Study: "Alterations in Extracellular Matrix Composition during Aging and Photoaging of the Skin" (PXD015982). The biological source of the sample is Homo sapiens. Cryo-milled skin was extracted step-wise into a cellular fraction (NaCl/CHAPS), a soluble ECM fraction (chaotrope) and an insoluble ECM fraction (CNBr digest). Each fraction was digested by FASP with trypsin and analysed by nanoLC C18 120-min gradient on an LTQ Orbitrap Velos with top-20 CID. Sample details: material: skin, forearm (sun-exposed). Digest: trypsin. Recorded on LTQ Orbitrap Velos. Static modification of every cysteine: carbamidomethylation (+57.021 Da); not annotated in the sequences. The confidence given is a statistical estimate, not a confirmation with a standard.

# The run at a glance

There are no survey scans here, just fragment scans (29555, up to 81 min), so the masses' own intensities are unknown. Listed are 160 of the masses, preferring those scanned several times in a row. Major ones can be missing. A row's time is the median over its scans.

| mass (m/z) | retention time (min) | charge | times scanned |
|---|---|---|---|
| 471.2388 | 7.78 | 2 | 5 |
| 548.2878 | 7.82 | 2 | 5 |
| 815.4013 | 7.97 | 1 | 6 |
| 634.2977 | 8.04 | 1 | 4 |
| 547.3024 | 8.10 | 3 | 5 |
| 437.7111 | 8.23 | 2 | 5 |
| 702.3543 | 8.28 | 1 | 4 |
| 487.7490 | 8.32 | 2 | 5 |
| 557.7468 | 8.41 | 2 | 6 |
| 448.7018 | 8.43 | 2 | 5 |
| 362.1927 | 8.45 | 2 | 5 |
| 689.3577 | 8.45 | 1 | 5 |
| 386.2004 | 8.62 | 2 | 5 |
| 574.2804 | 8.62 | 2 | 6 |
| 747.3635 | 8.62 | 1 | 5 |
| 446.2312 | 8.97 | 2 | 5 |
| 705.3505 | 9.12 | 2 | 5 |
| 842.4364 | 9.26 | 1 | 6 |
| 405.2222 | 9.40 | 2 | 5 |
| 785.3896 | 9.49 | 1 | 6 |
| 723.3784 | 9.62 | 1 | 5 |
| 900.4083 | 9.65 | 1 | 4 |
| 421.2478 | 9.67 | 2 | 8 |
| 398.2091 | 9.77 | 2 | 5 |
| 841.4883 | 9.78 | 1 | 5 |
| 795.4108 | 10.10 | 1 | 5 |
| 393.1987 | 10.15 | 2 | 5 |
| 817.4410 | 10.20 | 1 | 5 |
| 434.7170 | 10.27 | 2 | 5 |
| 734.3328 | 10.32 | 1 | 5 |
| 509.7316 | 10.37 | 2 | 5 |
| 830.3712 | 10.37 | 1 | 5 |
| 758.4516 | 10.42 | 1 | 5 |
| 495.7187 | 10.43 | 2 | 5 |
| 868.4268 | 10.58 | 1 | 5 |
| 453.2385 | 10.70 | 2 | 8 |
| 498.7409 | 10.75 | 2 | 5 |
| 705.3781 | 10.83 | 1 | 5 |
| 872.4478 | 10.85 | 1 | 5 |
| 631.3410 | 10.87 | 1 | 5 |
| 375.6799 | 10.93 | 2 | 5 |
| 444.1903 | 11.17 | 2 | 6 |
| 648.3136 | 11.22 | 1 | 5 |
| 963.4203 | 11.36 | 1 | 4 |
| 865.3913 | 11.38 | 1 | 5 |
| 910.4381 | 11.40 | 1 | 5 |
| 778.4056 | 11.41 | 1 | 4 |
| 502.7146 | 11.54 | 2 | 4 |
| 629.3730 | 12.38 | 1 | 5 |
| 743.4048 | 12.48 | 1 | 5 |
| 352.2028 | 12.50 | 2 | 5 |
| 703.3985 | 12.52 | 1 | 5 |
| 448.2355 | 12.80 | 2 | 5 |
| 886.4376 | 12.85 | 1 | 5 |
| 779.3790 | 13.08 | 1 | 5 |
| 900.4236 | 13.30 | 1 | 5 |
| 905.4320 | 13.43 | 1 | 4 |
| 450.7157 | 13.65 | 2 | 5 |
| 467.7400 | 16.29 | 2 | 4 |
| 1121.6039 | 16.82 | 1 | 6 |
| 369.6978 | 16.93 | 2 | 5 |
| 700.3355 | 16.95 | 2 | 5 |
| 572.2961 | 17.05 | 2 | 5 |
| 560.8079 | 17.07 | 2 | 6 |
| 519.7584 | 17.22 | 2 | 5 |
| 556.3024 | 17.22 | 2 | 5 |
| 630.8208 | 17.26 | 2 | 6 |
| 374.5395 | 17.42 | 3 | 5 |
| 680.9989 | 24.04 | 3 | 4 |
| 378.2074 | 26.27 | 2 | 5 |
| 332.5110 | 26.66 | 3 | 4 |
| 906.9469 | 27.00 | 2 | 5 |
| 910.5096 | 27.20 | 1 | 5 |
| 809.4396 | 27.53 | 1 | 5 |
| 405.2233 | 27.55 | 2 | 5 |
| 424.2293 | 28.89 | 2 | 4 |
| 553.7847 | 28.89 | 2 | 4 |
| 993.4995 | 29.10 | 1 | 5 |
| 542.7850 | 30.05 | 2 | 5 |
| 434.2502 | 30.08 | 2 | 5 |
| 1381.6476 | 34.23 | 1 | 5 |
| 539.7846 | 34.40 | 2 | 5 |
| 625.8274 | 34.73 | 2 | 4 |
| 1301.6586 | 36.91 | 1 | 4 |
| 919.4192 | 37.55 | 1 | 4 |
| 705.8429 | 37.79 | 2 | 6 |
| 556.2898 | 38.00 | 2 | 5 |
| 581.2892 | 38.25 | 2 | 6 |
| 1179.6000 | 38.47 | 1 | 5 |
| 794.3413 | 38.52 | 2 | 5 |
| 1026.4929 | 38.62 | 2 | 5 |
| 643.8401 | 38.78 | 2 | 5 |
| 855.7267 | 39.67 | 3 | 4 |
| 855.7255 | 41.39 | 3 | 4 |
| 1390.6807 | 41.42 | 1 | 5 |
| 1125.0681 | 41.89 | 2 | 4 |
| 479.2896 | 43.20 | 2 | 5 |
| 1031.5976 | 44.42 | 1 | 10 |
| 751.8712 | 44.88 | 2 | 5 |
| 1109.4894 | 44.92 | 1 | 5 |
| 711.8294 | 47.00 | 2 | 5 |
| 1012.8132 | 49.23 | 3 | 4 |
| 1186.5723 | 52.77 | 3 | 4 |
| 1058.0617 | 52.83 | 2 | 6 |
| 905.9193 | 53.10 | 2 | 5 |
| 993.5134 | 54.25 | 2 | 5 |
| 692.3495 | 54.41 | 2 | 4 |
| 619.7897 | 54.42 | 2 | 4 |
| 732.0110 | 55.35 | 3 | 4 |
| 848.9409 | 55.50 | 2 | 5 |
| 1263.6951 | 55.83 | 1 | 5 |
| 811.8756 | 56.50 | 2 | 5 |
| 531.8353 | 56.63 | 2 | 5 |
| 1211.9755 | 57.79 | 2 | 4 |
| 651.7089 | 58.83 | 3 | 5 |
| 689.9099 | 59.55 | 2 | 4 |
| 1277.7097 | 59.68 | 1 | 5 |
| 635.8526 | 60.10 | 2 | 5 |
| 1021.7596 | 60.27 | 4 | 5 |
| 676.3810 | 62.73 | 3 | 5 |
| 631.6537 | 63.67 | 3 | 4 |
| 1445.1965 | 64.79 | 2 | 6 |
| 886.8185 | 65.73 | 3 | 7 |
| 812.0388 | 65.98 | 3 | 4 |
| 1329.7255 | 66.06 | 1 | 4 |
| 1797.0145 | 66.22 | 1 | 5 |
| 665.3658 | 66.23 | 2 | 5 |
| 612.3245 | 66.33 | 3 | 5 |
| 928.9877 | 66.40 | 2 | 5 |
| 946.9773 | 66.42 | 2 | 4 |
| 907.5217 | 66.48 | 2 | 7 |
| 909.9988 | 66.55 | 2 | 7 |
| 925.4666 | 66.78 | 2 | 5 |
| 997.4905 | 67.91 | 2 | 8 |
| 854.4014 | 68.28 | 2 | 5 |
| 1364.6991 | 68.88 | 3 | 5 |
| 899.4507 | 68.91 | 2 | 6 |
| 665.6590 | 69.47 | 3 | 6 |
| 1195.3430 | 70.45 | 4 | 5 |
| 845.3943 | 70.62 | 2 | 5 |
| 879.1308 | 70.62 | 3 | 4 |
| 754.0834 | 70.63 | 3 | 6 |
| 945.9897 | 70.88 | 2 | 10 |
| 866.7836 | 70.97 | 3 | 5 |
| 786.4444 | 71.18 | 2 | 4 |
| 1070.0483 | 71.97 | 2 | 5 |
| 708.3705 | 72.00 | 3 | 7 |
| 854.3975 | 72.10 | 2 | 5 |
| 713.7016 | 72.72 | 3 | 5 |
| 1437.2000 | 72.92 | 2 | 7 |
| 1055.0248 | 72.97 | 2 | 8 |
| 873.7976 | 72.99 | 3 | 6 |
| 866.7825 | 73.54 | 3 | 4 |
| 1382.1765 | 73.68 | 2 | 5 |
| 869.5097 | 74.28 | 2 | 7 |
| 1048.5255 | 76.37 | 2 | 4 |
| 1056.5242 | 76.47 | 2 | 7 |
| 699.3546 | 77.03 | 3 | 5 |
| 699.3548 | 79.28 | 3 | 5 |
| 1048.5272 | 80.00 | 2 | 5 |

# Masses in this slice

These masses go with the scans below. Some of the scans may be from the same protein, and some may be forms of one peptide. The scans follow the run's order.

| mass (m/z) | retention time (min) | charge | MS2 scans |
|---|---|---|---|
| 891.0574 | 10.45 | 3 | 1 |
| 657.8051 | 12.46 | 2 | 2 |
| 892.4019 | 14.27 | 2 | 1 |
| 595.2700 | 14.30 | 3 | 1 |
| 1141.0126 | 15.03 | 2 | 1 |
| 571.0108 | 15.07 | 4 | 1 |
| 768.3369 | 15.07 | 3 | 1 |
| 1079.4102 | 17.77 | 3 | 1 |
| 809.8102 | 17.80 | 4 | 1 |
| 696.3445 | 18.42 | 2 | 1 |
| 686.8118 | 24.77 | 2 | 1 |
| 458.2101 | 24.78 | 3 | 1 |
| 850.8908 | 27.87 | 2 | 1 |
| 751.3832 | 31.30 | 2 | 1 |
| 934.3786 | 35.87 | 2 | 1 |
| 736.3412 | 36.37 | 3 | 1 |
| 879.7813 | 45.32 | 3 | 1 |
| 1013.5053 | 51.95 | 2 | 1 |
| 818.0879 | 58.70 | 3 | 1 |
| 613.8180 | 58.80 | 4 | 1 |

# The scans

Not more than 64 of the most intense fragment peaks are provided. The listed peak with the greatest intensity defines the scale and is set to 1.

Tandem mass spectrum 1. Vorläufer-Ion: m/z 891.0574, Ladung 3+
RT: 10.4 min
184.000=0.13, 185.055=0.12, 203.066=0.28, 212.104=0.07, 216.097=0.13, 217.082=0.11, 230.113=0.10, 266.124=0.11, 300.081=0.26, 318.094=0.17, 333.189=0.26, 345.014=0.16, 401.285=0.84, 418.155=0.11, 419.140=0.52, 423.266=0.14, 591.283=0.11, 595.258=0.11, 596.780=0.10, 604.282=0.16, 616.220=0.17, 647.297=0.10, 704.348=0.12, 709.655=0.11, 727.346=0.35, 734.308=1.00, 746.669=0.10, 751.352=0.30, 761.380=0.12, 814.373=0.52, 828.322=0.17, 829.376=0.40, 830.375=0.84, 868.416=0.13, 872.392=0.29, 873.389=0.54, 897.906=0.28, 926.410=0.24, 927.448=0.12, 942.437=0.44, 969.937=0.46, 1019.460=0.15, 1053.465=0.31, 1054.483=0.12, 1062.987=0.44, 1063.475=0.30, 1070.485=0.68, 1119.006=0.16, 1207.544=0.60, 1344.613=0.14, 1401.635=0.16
Matched peaks:
333.189,y_3+
727.346,y_6+
814.373,y_7+
942.437,y_8+
1070.485,y_9+
1207.544,y_10+
604.282,y_10++
1344.613,y_11+
1401.635,y_12+
829.376,y_15++
897.906,y_16++
926.410,y_17++
969.937,y_18++
1019.460,y_19++
1062.987,y_20++
203.066,b_2+
318.094,b_3+
419.140,b_4+
1053.465,y_9-NH3+
1054.483,y_20-NH3++
185.055,b_2-H2O+
300.081,b_3-H2O+
616.220,b_6-H2O+
212.104,int. TQ-H2O
216.097,int. QS
217.082,int. DT
230.113,int. TQ
266.124,int. HQ
Possible identities:
- DSDTQSVSGHGQAGHHQQSHQESAR	99%
Protein: Filaggrin (FLG, P20930)

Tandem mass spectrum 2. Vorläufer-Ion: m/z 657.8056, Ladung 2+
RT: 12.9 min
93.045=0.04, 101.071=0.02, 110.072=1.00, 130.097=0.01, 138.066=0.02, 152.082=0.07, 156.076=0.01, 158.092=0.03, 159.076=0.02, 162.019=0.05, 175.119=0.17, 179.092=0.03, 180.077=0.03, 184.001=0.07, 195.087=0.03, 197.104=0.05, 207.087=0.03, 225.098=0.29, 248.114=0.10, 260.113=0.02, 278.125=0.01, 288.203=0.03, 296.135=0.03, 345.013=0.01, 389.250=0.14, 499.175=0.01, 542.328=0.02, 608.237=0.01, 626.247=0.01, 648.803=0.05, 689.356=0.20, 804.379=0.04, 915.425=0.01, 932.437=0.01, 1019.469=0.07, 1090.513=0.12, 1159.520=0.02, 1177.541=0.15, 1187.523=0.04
Matched peaks:
175.119,y_1+
288.203,y_2+
389.250,y_3+
689.356,y_6+
804.379,y_7+
932.437,y_8+
1019.469,y_9+
1090.513,y_10+
1177.541,y_11+
225.098,b_2+
296.135,b_3+
626.247,b_6+
158.092,y_1-NH3+
207.087,b_2-H2O+
278.125,b_3-H2O+
608.237,b_6-H2O+
197.104,a_2+
648.803,p-H2O++
159.076,int. SA
101.071,imm. Q
110.072,imm. H
Possible identities:
- HSASQDGQDTIR	99%
Protein: Filaggrin (FLG, P20930)

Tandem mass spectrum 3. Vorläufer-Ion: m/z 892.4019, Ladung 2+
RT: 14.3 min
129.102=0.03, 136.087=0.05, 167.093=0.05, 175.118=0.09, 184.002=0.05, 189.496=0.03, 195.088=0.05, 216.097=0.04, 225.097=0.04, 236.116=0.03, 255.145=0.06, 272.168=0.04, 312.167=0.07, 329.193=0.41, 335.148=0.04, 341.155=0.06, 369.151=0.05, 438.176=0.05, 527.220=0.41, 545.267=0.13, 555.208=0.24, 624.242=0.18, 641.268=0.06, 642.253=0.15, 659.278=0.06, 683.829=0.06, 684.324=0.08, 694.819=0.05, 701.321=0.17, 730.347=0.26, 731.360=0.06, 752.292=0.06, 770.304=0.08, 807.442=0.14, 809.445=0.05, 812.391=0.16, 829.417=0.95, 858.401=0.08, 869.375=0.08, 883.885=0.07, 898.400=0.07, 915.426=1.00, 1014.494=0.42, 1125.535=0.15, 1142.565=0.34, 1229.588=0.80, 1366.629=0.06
Matched peaks:
175.118,y_1+
272.168,y_2+
329.193,y_3+
545.267,y_5+
730.347,y_7+
858.401,y_8+
915.426,y_9+
1014.494,y_10+
1142.565,y_11+
1229.588,y_12+
1366.629,y_13+
683.829,y_13++
555.208,b_6+
642.253,b_7+
770.304,b_8+
869.375,b_9+
255.145,y_2-NH3+
312.167,y_3-NH3+
898.400,y_9-NH3+
1125.535,y_11-NH3+
624.242,b_7-H2O+
752.292,b_8-H2O+
527.220,a_6+
883.885,p-NH3++
167.093,int. GH-CO
195.088,int. GH
216.097,int. SQ
225.097,int. HS
369.151,int. SSGH
Possible identities:
- ADSSGHSQVGQGQSEGPR	99%
Protein: Filaggrin (FLG, P20930)

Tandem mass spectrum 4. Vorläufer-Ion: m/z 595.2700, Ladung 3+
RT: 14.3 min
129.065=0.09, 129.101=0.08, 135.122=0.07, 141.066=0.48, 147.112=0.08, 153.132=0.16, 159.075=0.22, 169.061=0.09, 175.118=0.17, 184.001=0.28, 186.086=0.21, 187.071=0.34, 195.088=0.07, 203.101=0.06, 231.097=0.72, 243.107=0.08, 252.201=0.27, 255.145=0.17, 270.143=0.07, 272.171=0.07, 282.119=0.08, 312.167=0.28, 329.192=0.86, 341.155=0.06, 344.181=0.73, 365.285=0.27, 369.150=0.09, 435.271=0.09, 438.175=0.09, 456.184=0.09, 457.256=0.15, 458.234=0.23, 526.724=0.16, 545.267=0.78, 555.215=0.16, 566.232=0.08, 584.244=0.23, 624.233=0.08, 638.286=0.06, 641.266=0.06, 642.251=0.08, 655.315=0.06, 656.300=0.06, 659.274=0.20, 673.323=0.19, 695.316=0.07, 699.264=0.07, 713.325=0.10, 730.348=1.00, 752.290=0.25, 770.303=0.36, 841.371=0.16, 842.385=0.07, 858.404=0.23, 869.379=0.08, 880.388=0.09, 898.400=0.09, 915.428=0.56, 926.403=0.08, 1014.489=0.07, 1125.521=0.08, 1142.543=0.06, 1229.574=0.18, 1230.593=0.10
Same neutral mass as scan 3, in a different charge state and at about the same time. The peaks in common include scan 3's y_3+, y_5+, y_7+, y_8+, y_9+, y_10+, y_11+ and y_12+.
Matched peaks:
175.118,y_1+
272.171,y_2+
329.192,y_3+
458.234,y_4+
545.267,y_5+
673.323,y_6+
730.348,y_7+
858.404,y_8+
915.428,y_9+
1014.489,y_10+
1142.543,y_11+
1229.574,y_12+
187.071,b_2+
555.215,b_6+
642.251,b_7+
770.303,b_8+
869.379,b_9+
926.403,b_10+
255.145,y_2-NH3+
312.167,y_3-NH3+
655.315,y_6-H2O+
656.300,y_6-NH3+
713.325,y_7-NH3+
841.371,y_8-NH3+
898.400,y_9-NH3+
1125.521,y_11-NH3+
169.061,b_2-H2O+
624.233,b_7-H2O+
752.290,b_8-H2O+
159.075,a_2+
186.086,int. GQ
195.088,int. GH
243.107,int. GQG
282.119,int. SGH
369.150,int. SSGH
Possible identities:
- ADSSGHSQVGQGQSEGPR	99%
Protein: Filaggrin (FLG, P20930)

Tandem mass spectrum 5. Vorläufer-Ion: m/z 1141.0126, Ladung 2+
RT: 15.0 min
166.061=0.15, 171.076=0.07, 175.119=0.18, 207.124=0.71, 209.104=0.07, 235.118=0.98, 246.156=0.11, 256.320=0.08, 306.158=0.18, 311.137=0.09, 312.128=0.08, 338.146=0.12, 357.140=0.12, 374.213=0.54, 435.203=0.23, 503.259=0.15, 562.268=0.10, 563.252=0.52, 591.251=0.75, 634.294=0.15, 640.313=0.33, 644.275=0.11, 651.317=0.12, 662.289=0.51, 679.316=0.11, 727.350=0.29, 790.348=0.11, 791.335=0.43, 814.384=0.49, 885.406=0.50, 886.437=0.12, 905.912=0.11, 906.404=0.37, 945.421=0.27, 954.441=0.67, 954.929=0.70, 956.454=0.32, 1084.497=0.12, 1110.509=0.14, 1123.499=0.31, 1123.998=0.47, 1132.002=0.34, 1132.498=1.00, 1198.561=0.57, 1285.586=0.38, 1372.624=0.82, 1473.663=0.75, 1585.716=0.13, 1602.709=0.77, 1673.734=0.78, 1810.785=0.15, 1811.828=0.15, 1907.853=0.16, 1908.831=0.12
Matched peaks:
175.119,y_1+
246.156,y_2+
374.213,y_3+
503.259,y_4+
640.313,y_5+
727.350,y_6+
814.384,y_7+
885.406,y_8+
956.454,y_9+
1084.497,y_10+
1198.561,y_12+
1285.586,y_13+
1372.624,y_14+
1473.663,y_15+
1602.709,y_16+
1673.734,y_17+
1810.785,y_18+
905.912,y_18++
1907.853,y_19+
954.441,y_19++
679.316,b_7+
562.268,y_11-H2O++
634.294,y_13-H2O++
357.140,b_4-NH3+
591.251,b_6-NH3+
662.289,b_7-NH3+
790.348,b_8-H2O+
791.335,b_8-NH3+
945.421,b_20-H2O++
651.317,a_7+
1132.002,p-H2O++
1132.498,p-NH3++
207.124,int. PH-CO
209.104,int. HA
235.118,int. PH
306.158,int. PHA
312.128,int. SSH
338.146,int. HAE
Possible identities:
- QSGTPHAETSSGGQAASSHEQAR	99%
Protein: Filaggrin (FLG, P20930)

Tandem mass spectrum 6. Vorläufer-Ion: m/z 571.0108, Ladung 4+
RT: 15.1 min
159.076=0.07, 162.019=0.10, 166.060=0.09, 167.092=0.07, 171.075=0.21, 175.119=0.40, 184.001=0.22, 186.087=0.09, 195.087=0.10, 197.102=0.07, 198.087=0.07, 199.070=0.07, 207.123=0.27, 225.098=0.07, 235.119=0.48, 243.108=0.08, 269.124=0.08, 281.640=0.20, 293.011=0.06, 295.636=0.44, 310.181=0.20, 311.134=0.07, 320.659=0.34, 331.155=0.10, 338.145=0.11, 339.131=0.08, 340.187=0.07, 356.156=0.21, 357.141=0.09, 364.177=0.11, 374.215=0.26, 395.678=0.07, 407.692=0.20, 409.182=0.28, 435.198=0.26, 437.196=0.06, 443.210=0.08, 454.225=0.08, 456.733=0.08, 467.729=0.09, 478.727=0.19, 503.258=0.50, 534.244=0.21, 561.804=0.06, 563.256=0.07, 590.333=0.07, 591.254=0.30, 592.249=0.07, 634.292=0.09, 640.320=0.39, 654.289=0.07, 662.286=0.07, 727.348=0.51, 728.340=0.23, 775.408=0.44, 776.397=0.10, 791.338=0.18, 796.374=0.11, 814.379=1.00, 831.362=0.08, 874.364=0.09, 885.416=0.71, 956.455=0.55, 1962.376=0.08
Same neutral mass as scan 5, at another charge and at about the same time. Shared peaks include that scan's y_1+, y_3+, y_4+, y_5+, y_6+, y_7+, y_8+ and y_9+.
Matched peaks:
175.119,y_1+
374.215,y_3+
503.258,y_4+
640.320,y_5+
320.659,y_5++
727.348,y_6+
364.177,y_6++
814.379,y_7+
407.692,y_7++
885.416,y_8+
443.210,y_8++
956.455,y_9+
478.727,y_9++
796.374,y_7-H2O+
534.244,y_10-NH3++
634.292,y_13-H2O++
728.340,y_15-H2O++
198.087,b_2-H2O+
199.070,b_2-NH3+
356.156,b_4-H2O+
357.141,b_4-NH3+
591.254,b_6-NH3+
295.636,b_6-H2O++
662.286,b_7-NH3+
331.155,b_7-H2O++
791.338,b_8-NH3+
395.678,b_8-H2O++
654.289,b_14-H2O++
159.076,int. GT
186.087,int. GQ
197.102,int. SH-CO
207.123,int. PH-CO
225.098,int. SH
235.119,int. PH
243.108,int. GGQ
338.145,int. HAE
435.198,int. PHAE
Possible identities:
- QSGTPHAETSSGGQAASSHEQAR	90%
Protein: Filaggrin (FLG, P20930)

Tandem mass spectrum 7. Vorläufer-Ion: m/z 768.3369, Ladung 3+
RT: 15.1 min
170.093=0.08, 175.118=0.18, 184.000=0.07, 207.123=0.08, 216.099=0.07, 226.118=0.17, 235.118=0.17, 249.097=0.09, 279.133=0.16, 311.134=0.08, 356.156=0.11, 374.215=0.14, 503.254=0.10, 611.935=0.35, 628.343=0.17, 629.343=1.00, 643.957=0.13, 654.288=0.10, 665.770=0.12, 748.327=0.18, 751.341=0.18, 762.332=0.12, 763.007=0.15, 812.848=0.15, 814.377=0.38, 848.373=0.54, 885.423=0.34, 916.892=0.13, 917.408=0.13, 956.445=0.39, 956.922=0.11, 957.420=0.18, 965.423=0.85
Matched peaks: no ion series assigned
Possible identities: not identified

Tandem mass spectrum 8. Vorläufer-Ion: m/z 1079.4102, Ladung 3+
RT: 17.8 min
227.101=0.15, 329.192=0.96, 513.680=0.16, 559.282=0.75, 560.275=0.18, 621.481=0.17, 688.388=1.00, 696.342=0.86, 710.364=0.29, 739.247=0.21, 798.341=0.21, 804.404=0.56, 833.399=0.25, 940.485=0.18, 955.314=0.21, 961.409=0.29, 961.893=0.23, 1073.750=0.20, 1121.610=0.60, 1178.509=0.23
Matched peaks:
329.192,y_3+
559.282,y_5+
696.342,y_6+
833.399,y_7+
1178.509,y_10+
961.409,y_17++
739.247,b_6+
955.314,b_8+
513.680,b_9++
1073.750,p-NH3+++
227.101,int. EP
Possible identities:
- CSCHGHSEACEPETGACQGCQHHTEGPR	90%
Protein: Basement membrane-specific heparan sulfate proteoglycan core protein (HSPG2, P98160)

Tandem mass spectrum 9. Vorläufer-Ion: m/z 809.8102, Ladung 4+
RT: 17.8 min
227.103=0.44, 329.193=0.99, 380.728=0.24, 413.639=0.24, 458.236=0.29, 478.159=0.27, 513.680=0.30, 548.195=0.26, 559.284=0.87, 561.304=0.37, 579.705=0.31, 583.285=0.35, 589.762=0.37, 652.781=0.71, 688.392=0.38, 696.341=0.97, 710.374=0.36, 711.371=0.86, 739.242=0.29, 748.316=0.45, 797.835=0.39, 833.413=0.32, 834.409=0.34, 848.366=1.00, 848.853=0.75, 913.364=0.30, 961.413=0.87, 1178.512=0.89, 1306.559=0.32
Same neutral mass as scan 8, at another charge and at about the same time. Recurring here: scan 8's b_6+, b_9++, y_3+, y_5+, y_6+, y_7+, y_10+ and y_17++.
Matched peaks:
329.193,y_3+
458.236,y_4+
559.284,y_5+
696.341,y_6+
833.413,y_7+
1178.512,y_10+
589.762,y_10++
1306.559,y_11+
797.835,y_14++
848.366,y_15++
961.413,y_17++
739.242,b_6+
413.639,b_7++
478.159,b_8++
513.680,b_9++
548.195,b_14+++
227.103,int. EP
Possible identities:
- CSCHGHSEACEPETGACQGCQHHTEGPR	99%
Protein: Basement membrane-specific heparan sulfate proteoglycan core protein (HSPG2, P98160)

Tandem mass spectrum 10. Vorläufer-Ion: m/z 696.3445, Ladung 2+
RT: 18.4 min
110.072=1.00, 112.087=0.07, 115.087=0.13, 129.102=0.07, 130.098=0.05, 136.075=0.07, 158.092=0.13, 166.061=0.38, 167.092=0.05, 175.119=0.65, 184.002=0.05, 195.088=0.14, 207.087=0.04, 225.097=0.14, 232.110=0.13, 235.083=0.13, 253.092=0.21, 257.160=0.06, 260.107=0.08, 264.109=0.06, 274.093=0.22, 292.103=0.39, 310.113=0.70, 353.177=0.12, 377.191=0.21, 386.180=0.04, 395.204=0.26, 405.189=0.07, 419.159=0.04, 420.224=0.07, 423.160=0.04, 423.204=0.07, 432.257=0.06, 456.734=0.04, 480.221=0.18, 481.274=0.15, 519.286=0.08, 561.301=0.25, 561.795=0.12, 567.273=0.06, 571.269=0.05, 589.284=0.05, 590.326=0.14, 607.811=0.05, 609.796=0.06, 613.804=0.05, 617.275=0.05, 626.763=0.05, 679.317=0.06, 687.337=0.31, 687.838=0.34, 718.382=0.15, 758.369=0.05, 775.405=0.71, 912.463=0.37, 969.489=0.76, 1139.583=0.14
Matched peaks:
175.119,y_1+
432.257,y_4+
519.286,y_5+
590.326,y_6+
718.382,y_7+
775.405,y_8+
912.463,y_9+
456.734,y_9++
969.489,y_10+
1139.583,y_12+
613.804,y_13++
166.061,b_1+
253.092,b_2+
310.113,b_3+
423.204,b_4+
480.221,b_5+
617.275,b_6+
158.092,y_1-NH3+
257.160,y_2-NH3+
758.369,y_8-NH3+
561.301,y_12-H2O++
235.083,b_2-H2O+
292.103,b_3-H2O+
405.189,b_4-H2O+
225.097,a_2+
395.204,a_4+
589.284,a_6+
687.337,p-H2O++
687.838,p-NH3++
167.092,int. GH-CO
195.088,int. GH
110.072,imm. H
112.087,imm. R-NH3
Possible identities:
- [Formyl]-HSGIGHGQASSAVR	90%
Protein: Filaggrin (FLG, P20930)

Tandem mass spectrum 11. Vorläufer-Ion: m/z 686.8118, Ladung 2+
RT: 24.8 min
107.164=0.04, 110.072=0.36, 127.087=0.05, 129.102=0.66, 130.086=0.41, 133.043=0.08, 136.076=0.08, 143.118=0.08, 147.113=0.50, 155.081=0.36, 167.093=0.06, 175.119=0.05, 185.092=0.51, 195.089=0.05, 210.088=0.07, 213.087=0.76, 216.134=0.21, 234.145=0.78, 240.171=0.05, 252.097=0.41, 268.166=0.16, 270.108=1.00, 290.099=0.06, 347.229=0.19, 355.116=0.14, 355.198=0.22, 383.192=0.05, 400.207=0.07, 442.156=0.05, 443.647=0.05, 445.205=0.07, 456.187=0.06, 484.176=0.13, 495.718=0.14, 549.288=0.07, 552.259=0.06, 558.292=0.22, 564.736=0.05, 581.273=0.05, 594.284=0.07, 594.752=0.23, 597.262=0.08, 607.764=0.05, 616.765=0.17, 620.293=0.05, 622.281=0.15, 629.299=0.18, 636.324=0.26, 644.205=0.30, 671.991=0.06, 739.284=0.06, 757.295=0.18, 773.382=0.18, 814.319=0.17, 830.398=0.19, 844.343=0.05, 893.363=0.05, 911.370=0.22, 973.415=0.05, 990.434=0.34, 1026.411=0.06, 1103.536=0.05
Matched peaks:
147.113,y_1+
234.145,y_2+
347.229,y_3+
549.288,y_5+
636.324,y_6+
773.382,y_7+
830.398,y_8+
990.434,y_9+
495.718,y_9++
552.259,y_10++
629.299,y_12++
213.087,b_2+
270.108,b_3+
383.192,b_4+
911.370,b_9+
456.187,b_9++
129.102,y_1-H2O+
130.086,y_1-NH3+
216.134,y_2-H2O+
973.415,y_9-NH3+
620.293,y_12-H2O++
252.097,b_3-H2O+
893.363,b_9-H2O+
185.092,a_2+
355.198,a_4+
127.087,int. PG-CO
155.081,int. PG
167.093,int. GH-CO
195.089,int. GH
268.166,int. PGL
290.099,int. SSD
355.116,int. CGH
622.281,int. PGLCGH
110.072,imm. H
133.043,imm. C(cam)
Possible identities:
- DPGLCGHSSDISK	99%
Protein: Filaggrin (FLG, P20930)

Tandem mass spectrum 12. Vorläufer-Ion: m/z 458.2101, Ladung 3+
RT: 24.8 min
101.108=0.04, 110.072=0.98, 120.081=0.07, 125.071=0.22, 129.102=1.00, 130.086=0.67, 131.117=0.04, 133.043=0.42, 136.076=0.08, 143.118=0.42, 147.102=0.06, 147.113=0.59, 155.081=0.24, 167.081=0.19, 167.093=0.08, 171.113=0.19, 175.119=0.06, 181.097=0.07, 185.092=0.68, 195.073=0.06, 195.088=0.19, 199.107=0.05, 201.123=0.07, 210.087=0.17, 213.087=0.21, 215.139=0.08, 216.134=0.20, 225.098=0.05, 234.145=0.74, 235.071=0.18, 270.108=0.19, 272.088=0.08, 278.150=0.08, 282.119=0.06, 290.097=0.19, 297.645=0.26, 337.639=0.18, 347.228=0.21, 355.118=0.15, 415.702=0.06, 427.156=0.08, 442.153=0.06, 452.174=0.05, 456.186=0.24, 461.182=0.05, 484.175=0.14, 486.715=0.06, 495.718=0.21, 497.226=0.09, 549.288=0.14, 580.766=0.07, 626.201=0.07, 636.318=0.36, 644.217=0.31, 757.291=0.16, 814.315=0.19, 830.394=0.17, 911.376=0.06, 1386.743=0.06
The same neutral mass as scan 11, at another charge and at about the same time. Shared peaks include that scan's b_9++, y_1+, y_2+, y_3+, y_5+, y_6+, y_8+ and y_9++.
Matched peaks:
147.113,y_1+
234.145,y_2+
347.228,y_3+
549.288,y_5+
636.318,y_6+
830.394,y_8+
415.702,y_8++
495.718,y_9++
580.766,y_11++
213.087,b_2+
270.108,b_3+
456.186,b_9++
129.102,y_1-H2O+
130.086,y_1-NH3+
216.134,y_2-H2O+
486.715,y_9-H2O++
195.073,b_2-H2O+
185.092,a_2+
143.118,int. GL-CO
155.081,int. PG
167.093,int. GH-CO
171.113,int. GL
195.088,int. GH
201.123,int. IS
225.098,int. HS
272.088,int. SSD-H2O
282.119,int. GHS
290.097,int. SSD
355.118,int. CGH
427.156,int. HSSD
442.153,int. CGHS
101.108,imm. K
110.072,imm. H
133.043,imm. C(cam)
Possible identities:
- DPGLCGHSSDISK	99%
Protein: Filaggrin (FLG, P20930)

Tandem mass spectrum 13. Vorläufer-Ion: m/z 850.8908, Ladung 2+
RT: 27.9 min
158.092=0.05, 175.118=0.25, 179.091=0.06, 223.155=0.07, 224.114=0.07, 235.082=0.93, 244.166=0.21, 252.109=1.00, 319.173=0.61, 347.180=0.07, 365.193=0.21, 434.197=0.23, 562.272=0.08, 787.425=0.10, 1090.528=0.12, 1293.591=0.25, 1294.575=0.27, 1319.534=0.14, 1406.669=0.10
Matched peaks:
175.118,y_1+
319.173,y_3+
434.197,y_4+
252.109,b_2+
365.193,b_3+
158.092,y_1-NH3+
235.082,b_2-NH3+
347.180,b_3-H2O+
562.272,b_6-H2O+
224.114,a_2+
Possible identities:
- NHLGSAWEQ[Deamidated]SRDGSR	80%
- something unlisted	20%
Protein: Filaggrin (FLG, P20930), if the peptide is right

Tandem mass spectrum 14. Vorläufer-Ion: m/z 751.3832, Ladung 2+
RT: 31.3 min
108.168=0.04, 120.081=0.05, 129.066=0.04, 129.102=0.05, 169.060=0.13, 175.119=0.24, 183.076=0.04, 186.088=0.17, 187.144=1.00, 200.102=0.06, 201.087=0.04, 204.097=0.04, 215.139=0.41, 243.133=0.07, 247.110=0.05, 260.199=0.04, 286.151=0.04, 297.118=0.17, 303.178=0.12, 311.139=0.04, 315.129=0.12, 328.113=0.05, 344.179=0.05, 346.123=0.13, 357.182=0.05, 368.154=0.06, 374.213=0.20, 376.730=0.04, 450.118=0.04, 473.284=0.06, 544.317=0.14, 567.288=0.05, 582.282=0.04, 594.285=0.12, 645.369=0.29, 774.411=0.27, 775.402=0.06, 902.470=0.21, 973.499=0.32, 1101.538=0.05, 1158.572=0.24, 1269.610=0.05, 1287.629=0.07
Matched peaks:
175.119,y_1+
303.178,y_2+
374.213,y_3+
473.284,y_4+
544.317,y_5+
645.369,y_6+
774.411,y_7+
902.470,y_8+
973.499,y_9+
1158.572,y_11+
1287.629,y_12+
215.139,b_2+
344.179,b_3+
286.151,y_2-NH3+
1269.610,y_12-H2O+
582.282,b_6-H2O+
187.144,a_2+
186.088,int. GQ
200.102,int. QA
243.133,int. LE
297.118,int. EGQ-H2O
315.129,int. EGQ
Possible identities:
- TLEGQAQETAVAQR	99%
Protein: Protein AHNAK2 (AHNAK2, Q8IVF2)

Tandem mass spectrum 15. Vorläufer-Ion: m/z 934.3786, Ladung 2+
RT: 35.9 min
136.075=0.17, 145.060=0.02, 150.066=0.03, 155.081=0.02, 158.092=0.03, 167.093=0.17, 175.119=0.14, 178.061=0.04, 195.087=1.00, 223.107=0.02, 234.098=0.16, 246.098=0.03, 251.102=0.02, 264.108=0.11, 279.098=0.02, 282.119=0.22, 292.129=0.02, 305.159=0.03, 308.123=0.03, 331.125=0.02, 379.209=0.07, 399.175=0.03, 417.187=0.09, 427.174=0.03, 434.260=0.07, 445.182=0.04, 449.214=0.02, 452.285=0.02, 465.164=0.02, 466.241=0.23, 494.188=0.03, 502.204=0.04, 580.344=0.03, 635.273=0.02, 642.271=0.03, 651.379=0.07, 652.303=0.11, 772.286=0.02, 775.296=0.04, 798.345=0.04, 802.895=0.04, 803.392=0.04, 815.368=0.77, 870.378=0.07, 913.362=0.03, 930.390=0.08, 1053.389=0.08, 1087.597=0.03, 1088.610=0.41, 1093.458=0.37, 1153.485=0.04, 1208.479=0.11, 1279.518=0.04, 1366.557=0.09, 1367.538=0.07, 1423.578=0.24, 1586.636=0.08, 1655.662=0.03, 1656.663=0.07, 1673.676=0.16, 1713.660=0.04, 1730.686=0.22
Matched peaks:
175.119,y_1+
379.209,y_3+
466.241,y_4+
652.303,y_6+
815.368,y_7+
930.390,y_8+
1093.458,y_9+
1208.479,y_10+
1279.518,y_11+
1366.557,y_12+
1423.578,y_13+
1586.636,y_14+
1673.676,y_15+
1730.686,y_16+
195.087,b_2+
282.119,b_3+
445.182,b_4+
502.204,b_5+
775.296,b_8+
1053.389,b_10+
158.092,y_1-NH3+
305.159,y_2-NH3+
449.214,y_4-NH3+
635.273,y_6-NH3+
798.345,y_7-NH3+
913.362,y_8-NH3+
1655.662,y_15-H2O+
1713.660,y_16-NH3+
264.108,b_3-H2O+
427.174,b_4-H2O+
167.093,a_2+
417.187,a_4+
145.060,int. GS
223.107,int. SY-CO
251.102,int. SY
279.098,int. DY
292.129,int. SGF
308.123,int. GSY
331.125,int. GSAD
465.164,int. ADYD
136.075,imm. Y
Possible identities:
- HGSYGSADYDYGESGFR	99%
Protein: Filaggrin (FLG, P20930)

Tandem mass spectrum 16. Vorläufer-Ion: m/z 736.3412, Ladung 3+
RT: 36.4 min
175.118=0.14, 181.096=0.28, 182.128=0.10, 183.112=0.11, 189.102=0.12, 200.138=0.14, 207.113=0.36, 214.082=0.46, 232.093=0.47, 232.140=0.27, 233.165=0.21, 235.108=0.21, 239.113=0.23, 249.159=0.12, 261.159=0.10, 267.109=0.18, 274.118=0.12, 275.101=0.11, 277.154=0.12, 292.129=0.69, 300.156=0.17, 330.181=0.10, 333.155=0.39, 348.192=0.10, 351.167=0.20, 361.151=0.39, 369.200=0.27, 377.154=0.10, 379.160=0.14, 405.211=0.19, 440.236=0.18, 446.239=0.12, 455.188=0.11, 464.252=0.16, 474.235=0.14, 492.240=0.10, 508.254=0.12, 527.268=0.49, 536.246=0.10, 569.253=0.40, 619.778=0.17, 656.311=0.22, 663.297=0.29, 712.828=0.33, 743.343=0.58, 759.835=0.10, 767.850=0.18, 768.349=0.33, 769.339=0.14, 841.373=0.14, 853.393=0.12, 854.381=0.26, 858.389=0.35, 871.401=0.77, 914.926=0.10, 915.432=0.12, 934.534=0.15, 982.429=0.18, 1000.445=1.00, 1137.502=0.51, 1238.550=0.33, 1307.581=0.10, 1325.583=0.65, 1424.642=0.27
Matched peaks:
175.118,y_1+
232.140,y_2+
369.200,y_3+
440.236,y_4+
527.268,y_5+
656.311,y_6+
743.343,y_7+
871.401,y_8+
1000.445,y_9+
1137.502,y_10+
569.253,y_10++
1238.550,y_11+
619.778,y_11++
1325.583,y_12+
663.297,y_12++
1424.642,y_13+
712.828,y_13++
858.389,y_15++
914.926,y_16++
232.093,b_3+
379.160,b_4+
492.240,b_5+
853.393,y_8-H2O+
854.381,y_8-NH3+
982.429,y_9-H2O+
1307.581,y_12-H2O+
768.349,y_14-NH3++
214.082,b_3-H2O+
361.151,b_4-H2O+
474.235,b_5-H2O+
767.850,b_14-NH3++
351.167,a_4+
464.252,a_5+
207.113,int. SF-CO
233.165,int. FI-CO
235.108,int. SF
239.113,int. TH
249.159,int. IY-CO
261.159,int. FI
267.109,int. HE
277.154,int. IY
292.129,int. YQ
330.181,int. SFI-H2O
348.192,int. SFI
405.211,int. IYQ
455.188,int. STHE
915.432,y_16++ isotope
Possible identities:
- SGSFIYQVSTHEQSESAHGR	50%
- SGSFLYQVSTHEQSESAHGR	50%
Protein: Filaggrin (FLG, P20930)

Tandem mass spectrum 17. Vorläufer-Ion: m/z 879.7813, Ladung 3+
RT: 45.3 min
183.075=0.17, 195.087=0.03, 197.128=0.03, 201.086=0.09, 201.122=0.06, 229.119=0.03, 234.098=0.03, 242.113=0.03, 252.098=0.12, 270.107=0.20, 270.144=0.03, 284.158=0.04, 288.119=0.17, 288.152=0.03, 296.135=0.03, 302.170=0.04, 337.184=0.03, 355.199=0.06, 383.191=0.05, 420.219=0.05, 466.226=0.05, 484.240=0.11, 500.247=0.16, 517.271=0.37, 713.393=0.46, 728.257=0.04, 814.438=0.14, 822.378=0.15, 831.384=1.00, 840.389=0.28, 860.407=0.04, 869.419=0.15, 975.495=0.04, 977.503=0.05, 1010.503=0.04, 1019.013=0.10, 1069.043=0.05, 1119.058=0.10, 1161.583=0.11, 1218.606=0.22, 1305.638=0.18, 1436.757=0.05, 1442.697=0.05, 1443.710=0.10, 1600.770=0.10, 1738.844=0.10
Matched peaks:
420.219,y_4+
517.271,y_5+
713.393,y_7+
814.438,y_8+
977.503,y_9+
1161.583,y_11+
1218.606,y_12+
1305.638,y_13+
1442.697,y_14+
1600.770,y_16+
869.419,y_17++
975.495,y_19++
1019.013,y_20++
1119.058,y_22++
201.086,b_2+
288.119,b_3+
500.247,y_5-NH3+
860.407,y_17-H2O++
1010.503,y_20-NH3++
183.075,b_2-H2O+
270.107,b_3-H2O+
383.191,b_4-H2O+
484.240,b_5-H2O+
195.087,int. HG
197.128,int. PV
201.122,int. SI
242.113,int. SGP
284.158,int. SIT-H2O
296.135,int. HGT
302.170,int. SIT
1443.710,y_14+ isotope
Possible identities:
- EASITVSVLHGTHSGPSYTPVPGSTR	99%
Protein: Basement membrane-specific heparan sulfate proteoglycan core protein (HSPG2, P98160)

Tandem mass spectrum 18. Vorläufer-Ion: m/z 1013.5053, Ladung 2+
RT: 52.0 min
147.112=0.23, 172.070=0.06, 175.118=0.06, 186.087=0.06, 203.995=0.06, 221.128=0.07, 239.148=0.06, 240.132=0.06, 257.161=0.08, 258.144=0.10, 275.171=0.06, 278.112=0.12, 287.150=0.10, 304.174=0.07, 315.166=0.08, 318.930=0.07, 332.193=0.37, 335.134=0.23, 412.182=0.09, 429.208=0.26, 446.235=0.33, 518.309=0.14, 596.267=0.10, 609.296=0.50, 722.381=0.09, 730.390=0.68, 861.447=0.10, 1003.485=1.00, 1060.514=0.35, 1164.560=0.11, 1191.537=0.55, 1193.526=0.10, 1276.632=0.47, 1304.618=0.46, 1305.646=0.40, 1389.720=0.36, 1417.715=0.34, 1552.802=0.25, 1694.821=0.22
Matched peaks:
147.112,y_1+
275.171,y_2+
332.193,y_3+
446.235,y_4+
609.296,y_5+
722.381,y_6+
518.309,b_4+
730.390,b_6+
1003.485,b_9+
1060.514,b_10+
1191.537,b_11+
1304.618,b_12+
1417.715,b_13+
1694.821,b_15+
257.161,y_2-H2O+
258.144,y_2-NH3+
315.166,y_3-NH3+
429.208,y_4-NH3+
1276.632,a_12+
1389.720,a_13+
172.070,int. NG
186.087,int. GQ
278.112,int. YN
304.174,int. FR
335.134,int. YNG
Possible identities:
- ITFRPDSADGMLLYNGQK	99%
Protein: Basement membrane-specific heparan sulfate proteoglycan core protein (HSPG2, P98160)

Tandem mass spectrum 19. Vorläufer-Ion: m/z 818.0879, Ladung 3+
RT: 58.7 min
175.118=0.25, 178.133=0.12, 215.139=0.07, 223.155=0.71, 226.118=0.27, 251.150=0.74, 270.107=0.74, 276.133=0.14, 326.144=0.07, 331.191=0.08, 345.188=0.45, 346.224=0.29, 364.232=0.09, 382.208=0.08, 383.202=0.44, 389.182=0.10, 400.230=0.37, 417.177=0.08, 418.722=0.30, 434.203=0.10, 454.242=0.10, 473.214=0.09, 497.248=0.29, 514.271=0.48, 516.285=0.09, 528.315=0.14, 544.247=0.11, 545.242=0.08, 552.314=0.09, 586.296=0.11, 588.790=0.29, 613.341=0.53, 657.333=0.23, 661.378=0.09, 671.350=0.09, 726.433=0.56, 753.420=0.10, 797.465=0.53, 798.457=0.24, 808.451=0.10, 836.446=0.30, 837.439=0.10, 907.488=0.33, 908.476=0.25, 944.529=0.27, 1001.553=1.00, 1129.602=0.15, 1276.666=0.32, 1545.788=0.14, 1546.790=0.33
Matched peaks:
175.118,y_1+
400.230,y_3+
514.271,y_4+
613.341,y_5+
726.433,y_6+
797.465,y_7+
944.529,y_8+
1001.553,y_9+
1129.602,y_10+
1276.666,y_11+
1545.788,y_14+
251.150,b_2+
364.232,b_3+
552.314,b_5+
345.188,b_6++
836.446,b_7+
418.722,b_7++
907.488,b_8+
454.242,b_8++
588.790,b_11++
383.202,y_3-NH3+
497.248,y_4-NH3+
346.224,b_3-H2O+
671.350,b_6-H2O+
223.155,a_2+
808.451,a_7+
226.118,int. PQ
270.107,int. PGD
276.133,int. FQ
326.144,int. STH
417.177,int. PGDF
473.214,int. STHF
Possible identities:
- HLISTHFAPGDFQGFALVNPQR	99%
Protein: Basement membrane-specific heparan sulfate proteoglycan core protein (HSPG2, P98160)

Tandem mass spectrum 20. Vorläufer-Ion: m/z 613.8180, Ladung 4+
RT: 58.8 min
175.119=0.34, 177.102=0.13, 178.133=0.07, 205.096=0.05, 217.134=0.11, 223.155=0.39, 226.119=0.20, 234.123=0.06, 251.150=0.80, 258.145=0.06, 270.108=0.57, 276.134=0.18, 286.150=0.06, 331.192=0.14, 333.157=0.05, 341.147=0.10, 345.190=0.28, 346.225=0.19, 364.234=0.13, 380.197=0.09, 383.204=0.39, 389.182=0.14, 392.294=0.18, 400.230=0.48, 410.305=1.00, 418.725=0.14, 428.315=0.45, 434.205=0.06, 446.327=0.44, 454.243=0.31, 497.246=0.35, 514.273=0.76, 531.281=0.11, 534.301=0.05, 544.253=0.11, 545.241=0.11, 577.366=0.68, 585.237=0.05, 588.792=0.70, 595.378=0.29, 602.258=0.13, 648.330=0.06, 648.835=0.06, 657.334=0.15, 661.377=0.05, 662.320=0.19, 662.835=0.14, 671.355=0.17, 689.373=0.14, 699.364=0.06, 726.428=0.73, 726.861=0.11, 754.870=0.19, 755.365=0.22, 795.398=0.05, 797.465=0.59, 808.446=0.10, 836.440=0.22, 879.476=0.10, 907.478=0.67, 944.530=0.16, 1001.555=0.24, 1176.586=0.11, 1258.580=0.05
The same neutral mass as scan 19, in a different charge state and at about the same time. Shared peaks include scan 19's b_11++, y_1+, y_3+, y_4+, y_6+, y_7+, y_8+ and y_9+.
Matched peaks:
175.119,y_1+
400.230,y_3+
514.273,y_4+
726.428,y_6+
797.465,y_7+
944.530,y_8+
1001.555,y_9+
251.150,b_2+
364.234,b_3+
689.373,b_6+
345.190,b_6++
836.440,b_7+
418.725,b_7++
907.478,b_8+
454.243,b_8++
531.281,b_10++
1176.586,b_11+
588.792,b_11++
754.870,b_14++
286.150,y_2-NH3+
383.204,y_3-NH3+
497.246,y_4-NH3+
346.225,b_3-H2O+
217.134,b_4-H2O++
534.301,b_5-H2O+
223.155,a_2+
661.377,a_6+
808.446,a_7+
177.102,int. GF-CO
205.096,int. GF
226.119,int. PQ
270.108,int. PGD
276.134,int. FQ
333.157,int. FQG
341.147,int. APGD
602.258,int. PGDFQG
755.365,b_14++ isotope
Possible identities:
- HLISTHFAPGDFQGFALVNPQR	99%
Protein: Basement membrane-specific heparan sulfate proteoglycan core protein (HSPG2, P98160)

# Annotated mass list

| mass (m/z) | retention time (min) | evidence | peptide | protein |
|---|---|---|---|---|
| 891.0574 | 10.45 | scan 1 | DSDTQSVSGHGQAGHHQQSHQESAR | FLG |
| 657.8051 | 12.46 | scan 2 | HSASQDGQDTIR | FLG |
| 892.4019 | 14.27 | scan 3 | ADSSGHSQVGQGQSEGPR | FLG |
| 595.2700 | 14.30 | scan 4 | ADSSGHSQVGQGQSEGPR | FLG |
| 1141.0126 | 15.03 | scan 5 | QSGTPHAETSSGGQAASSHEQAR | FLG |
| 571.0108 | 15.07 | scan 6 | QSGTPHAETSSGGQAASSHEQAR | FLG |
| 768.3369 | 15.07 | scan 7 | unassigned | - |
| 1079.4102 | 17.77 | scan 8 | CSCHGHSEACEPETGACQGCQHHTEGPR | HSPG2 |
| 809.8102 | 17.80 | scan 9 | CSCHGHSEACEPETGACQGCQHHTEGPR | HSPG2 |
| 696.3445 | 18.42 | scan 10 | [Formyl]-HSGIGHGQASSAVR | FLG |
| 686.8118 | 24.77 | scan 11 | DPGLCGHSSDISK | FLG |
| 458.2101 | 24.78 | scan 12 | DPGLCGHSSDISK | FLG |
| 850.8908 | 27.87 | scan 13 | NHLGSAWEQ[Deamidated]SRDGSR (uncertain) | FLG, if the peptide is right |
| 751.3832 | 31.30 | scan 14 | TLEGQAQETAVAQR | AHNAK2 |
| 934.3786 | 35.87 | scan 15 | HGSYGSADYDYGESGFR | FLG |
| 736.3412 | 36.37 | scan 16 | SGSFIYQVSTHEQSESAHGR (I or L uncertain) | FLG |
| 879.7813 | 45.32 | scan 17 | EASITVSVLHGTHSGPSYTPVPGSTR | HSPG2 |
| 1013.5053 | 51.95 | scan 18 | ITFRPDSADGMLLYNGQK | HSPG2 |
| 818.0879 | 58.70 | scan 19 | HLISTHFAPGDFQGFALVNPQR | HSPG2 |
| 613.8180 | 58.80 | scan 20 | HLISTHFAPGDFQGFALVNPQR | HSPG2 |

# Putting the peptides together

- Scans 1, 2, 3, 4, 5, 6, 10, 11, 12, 15 and 16: 8 peptides of Filaggrin (FLG, P20930). These scans cover residues 756-780, 831-842, 1004-1026, 1114-1133, 2019-2032, 2541-2558, 3976-3992 and 4035-4047 of its 4061 residues. Scan 13 may belong here too.
- Scans 8, 9, 17, 18, 19 and 20: 4 peptides of Basement membrane-specific heparan sulfate proteoglycan core protein (HSPG2, P98160). These scans cover residues 1159-1186, 1342-1363, 2127-2152 and 3690-3707 of its 4391 residues.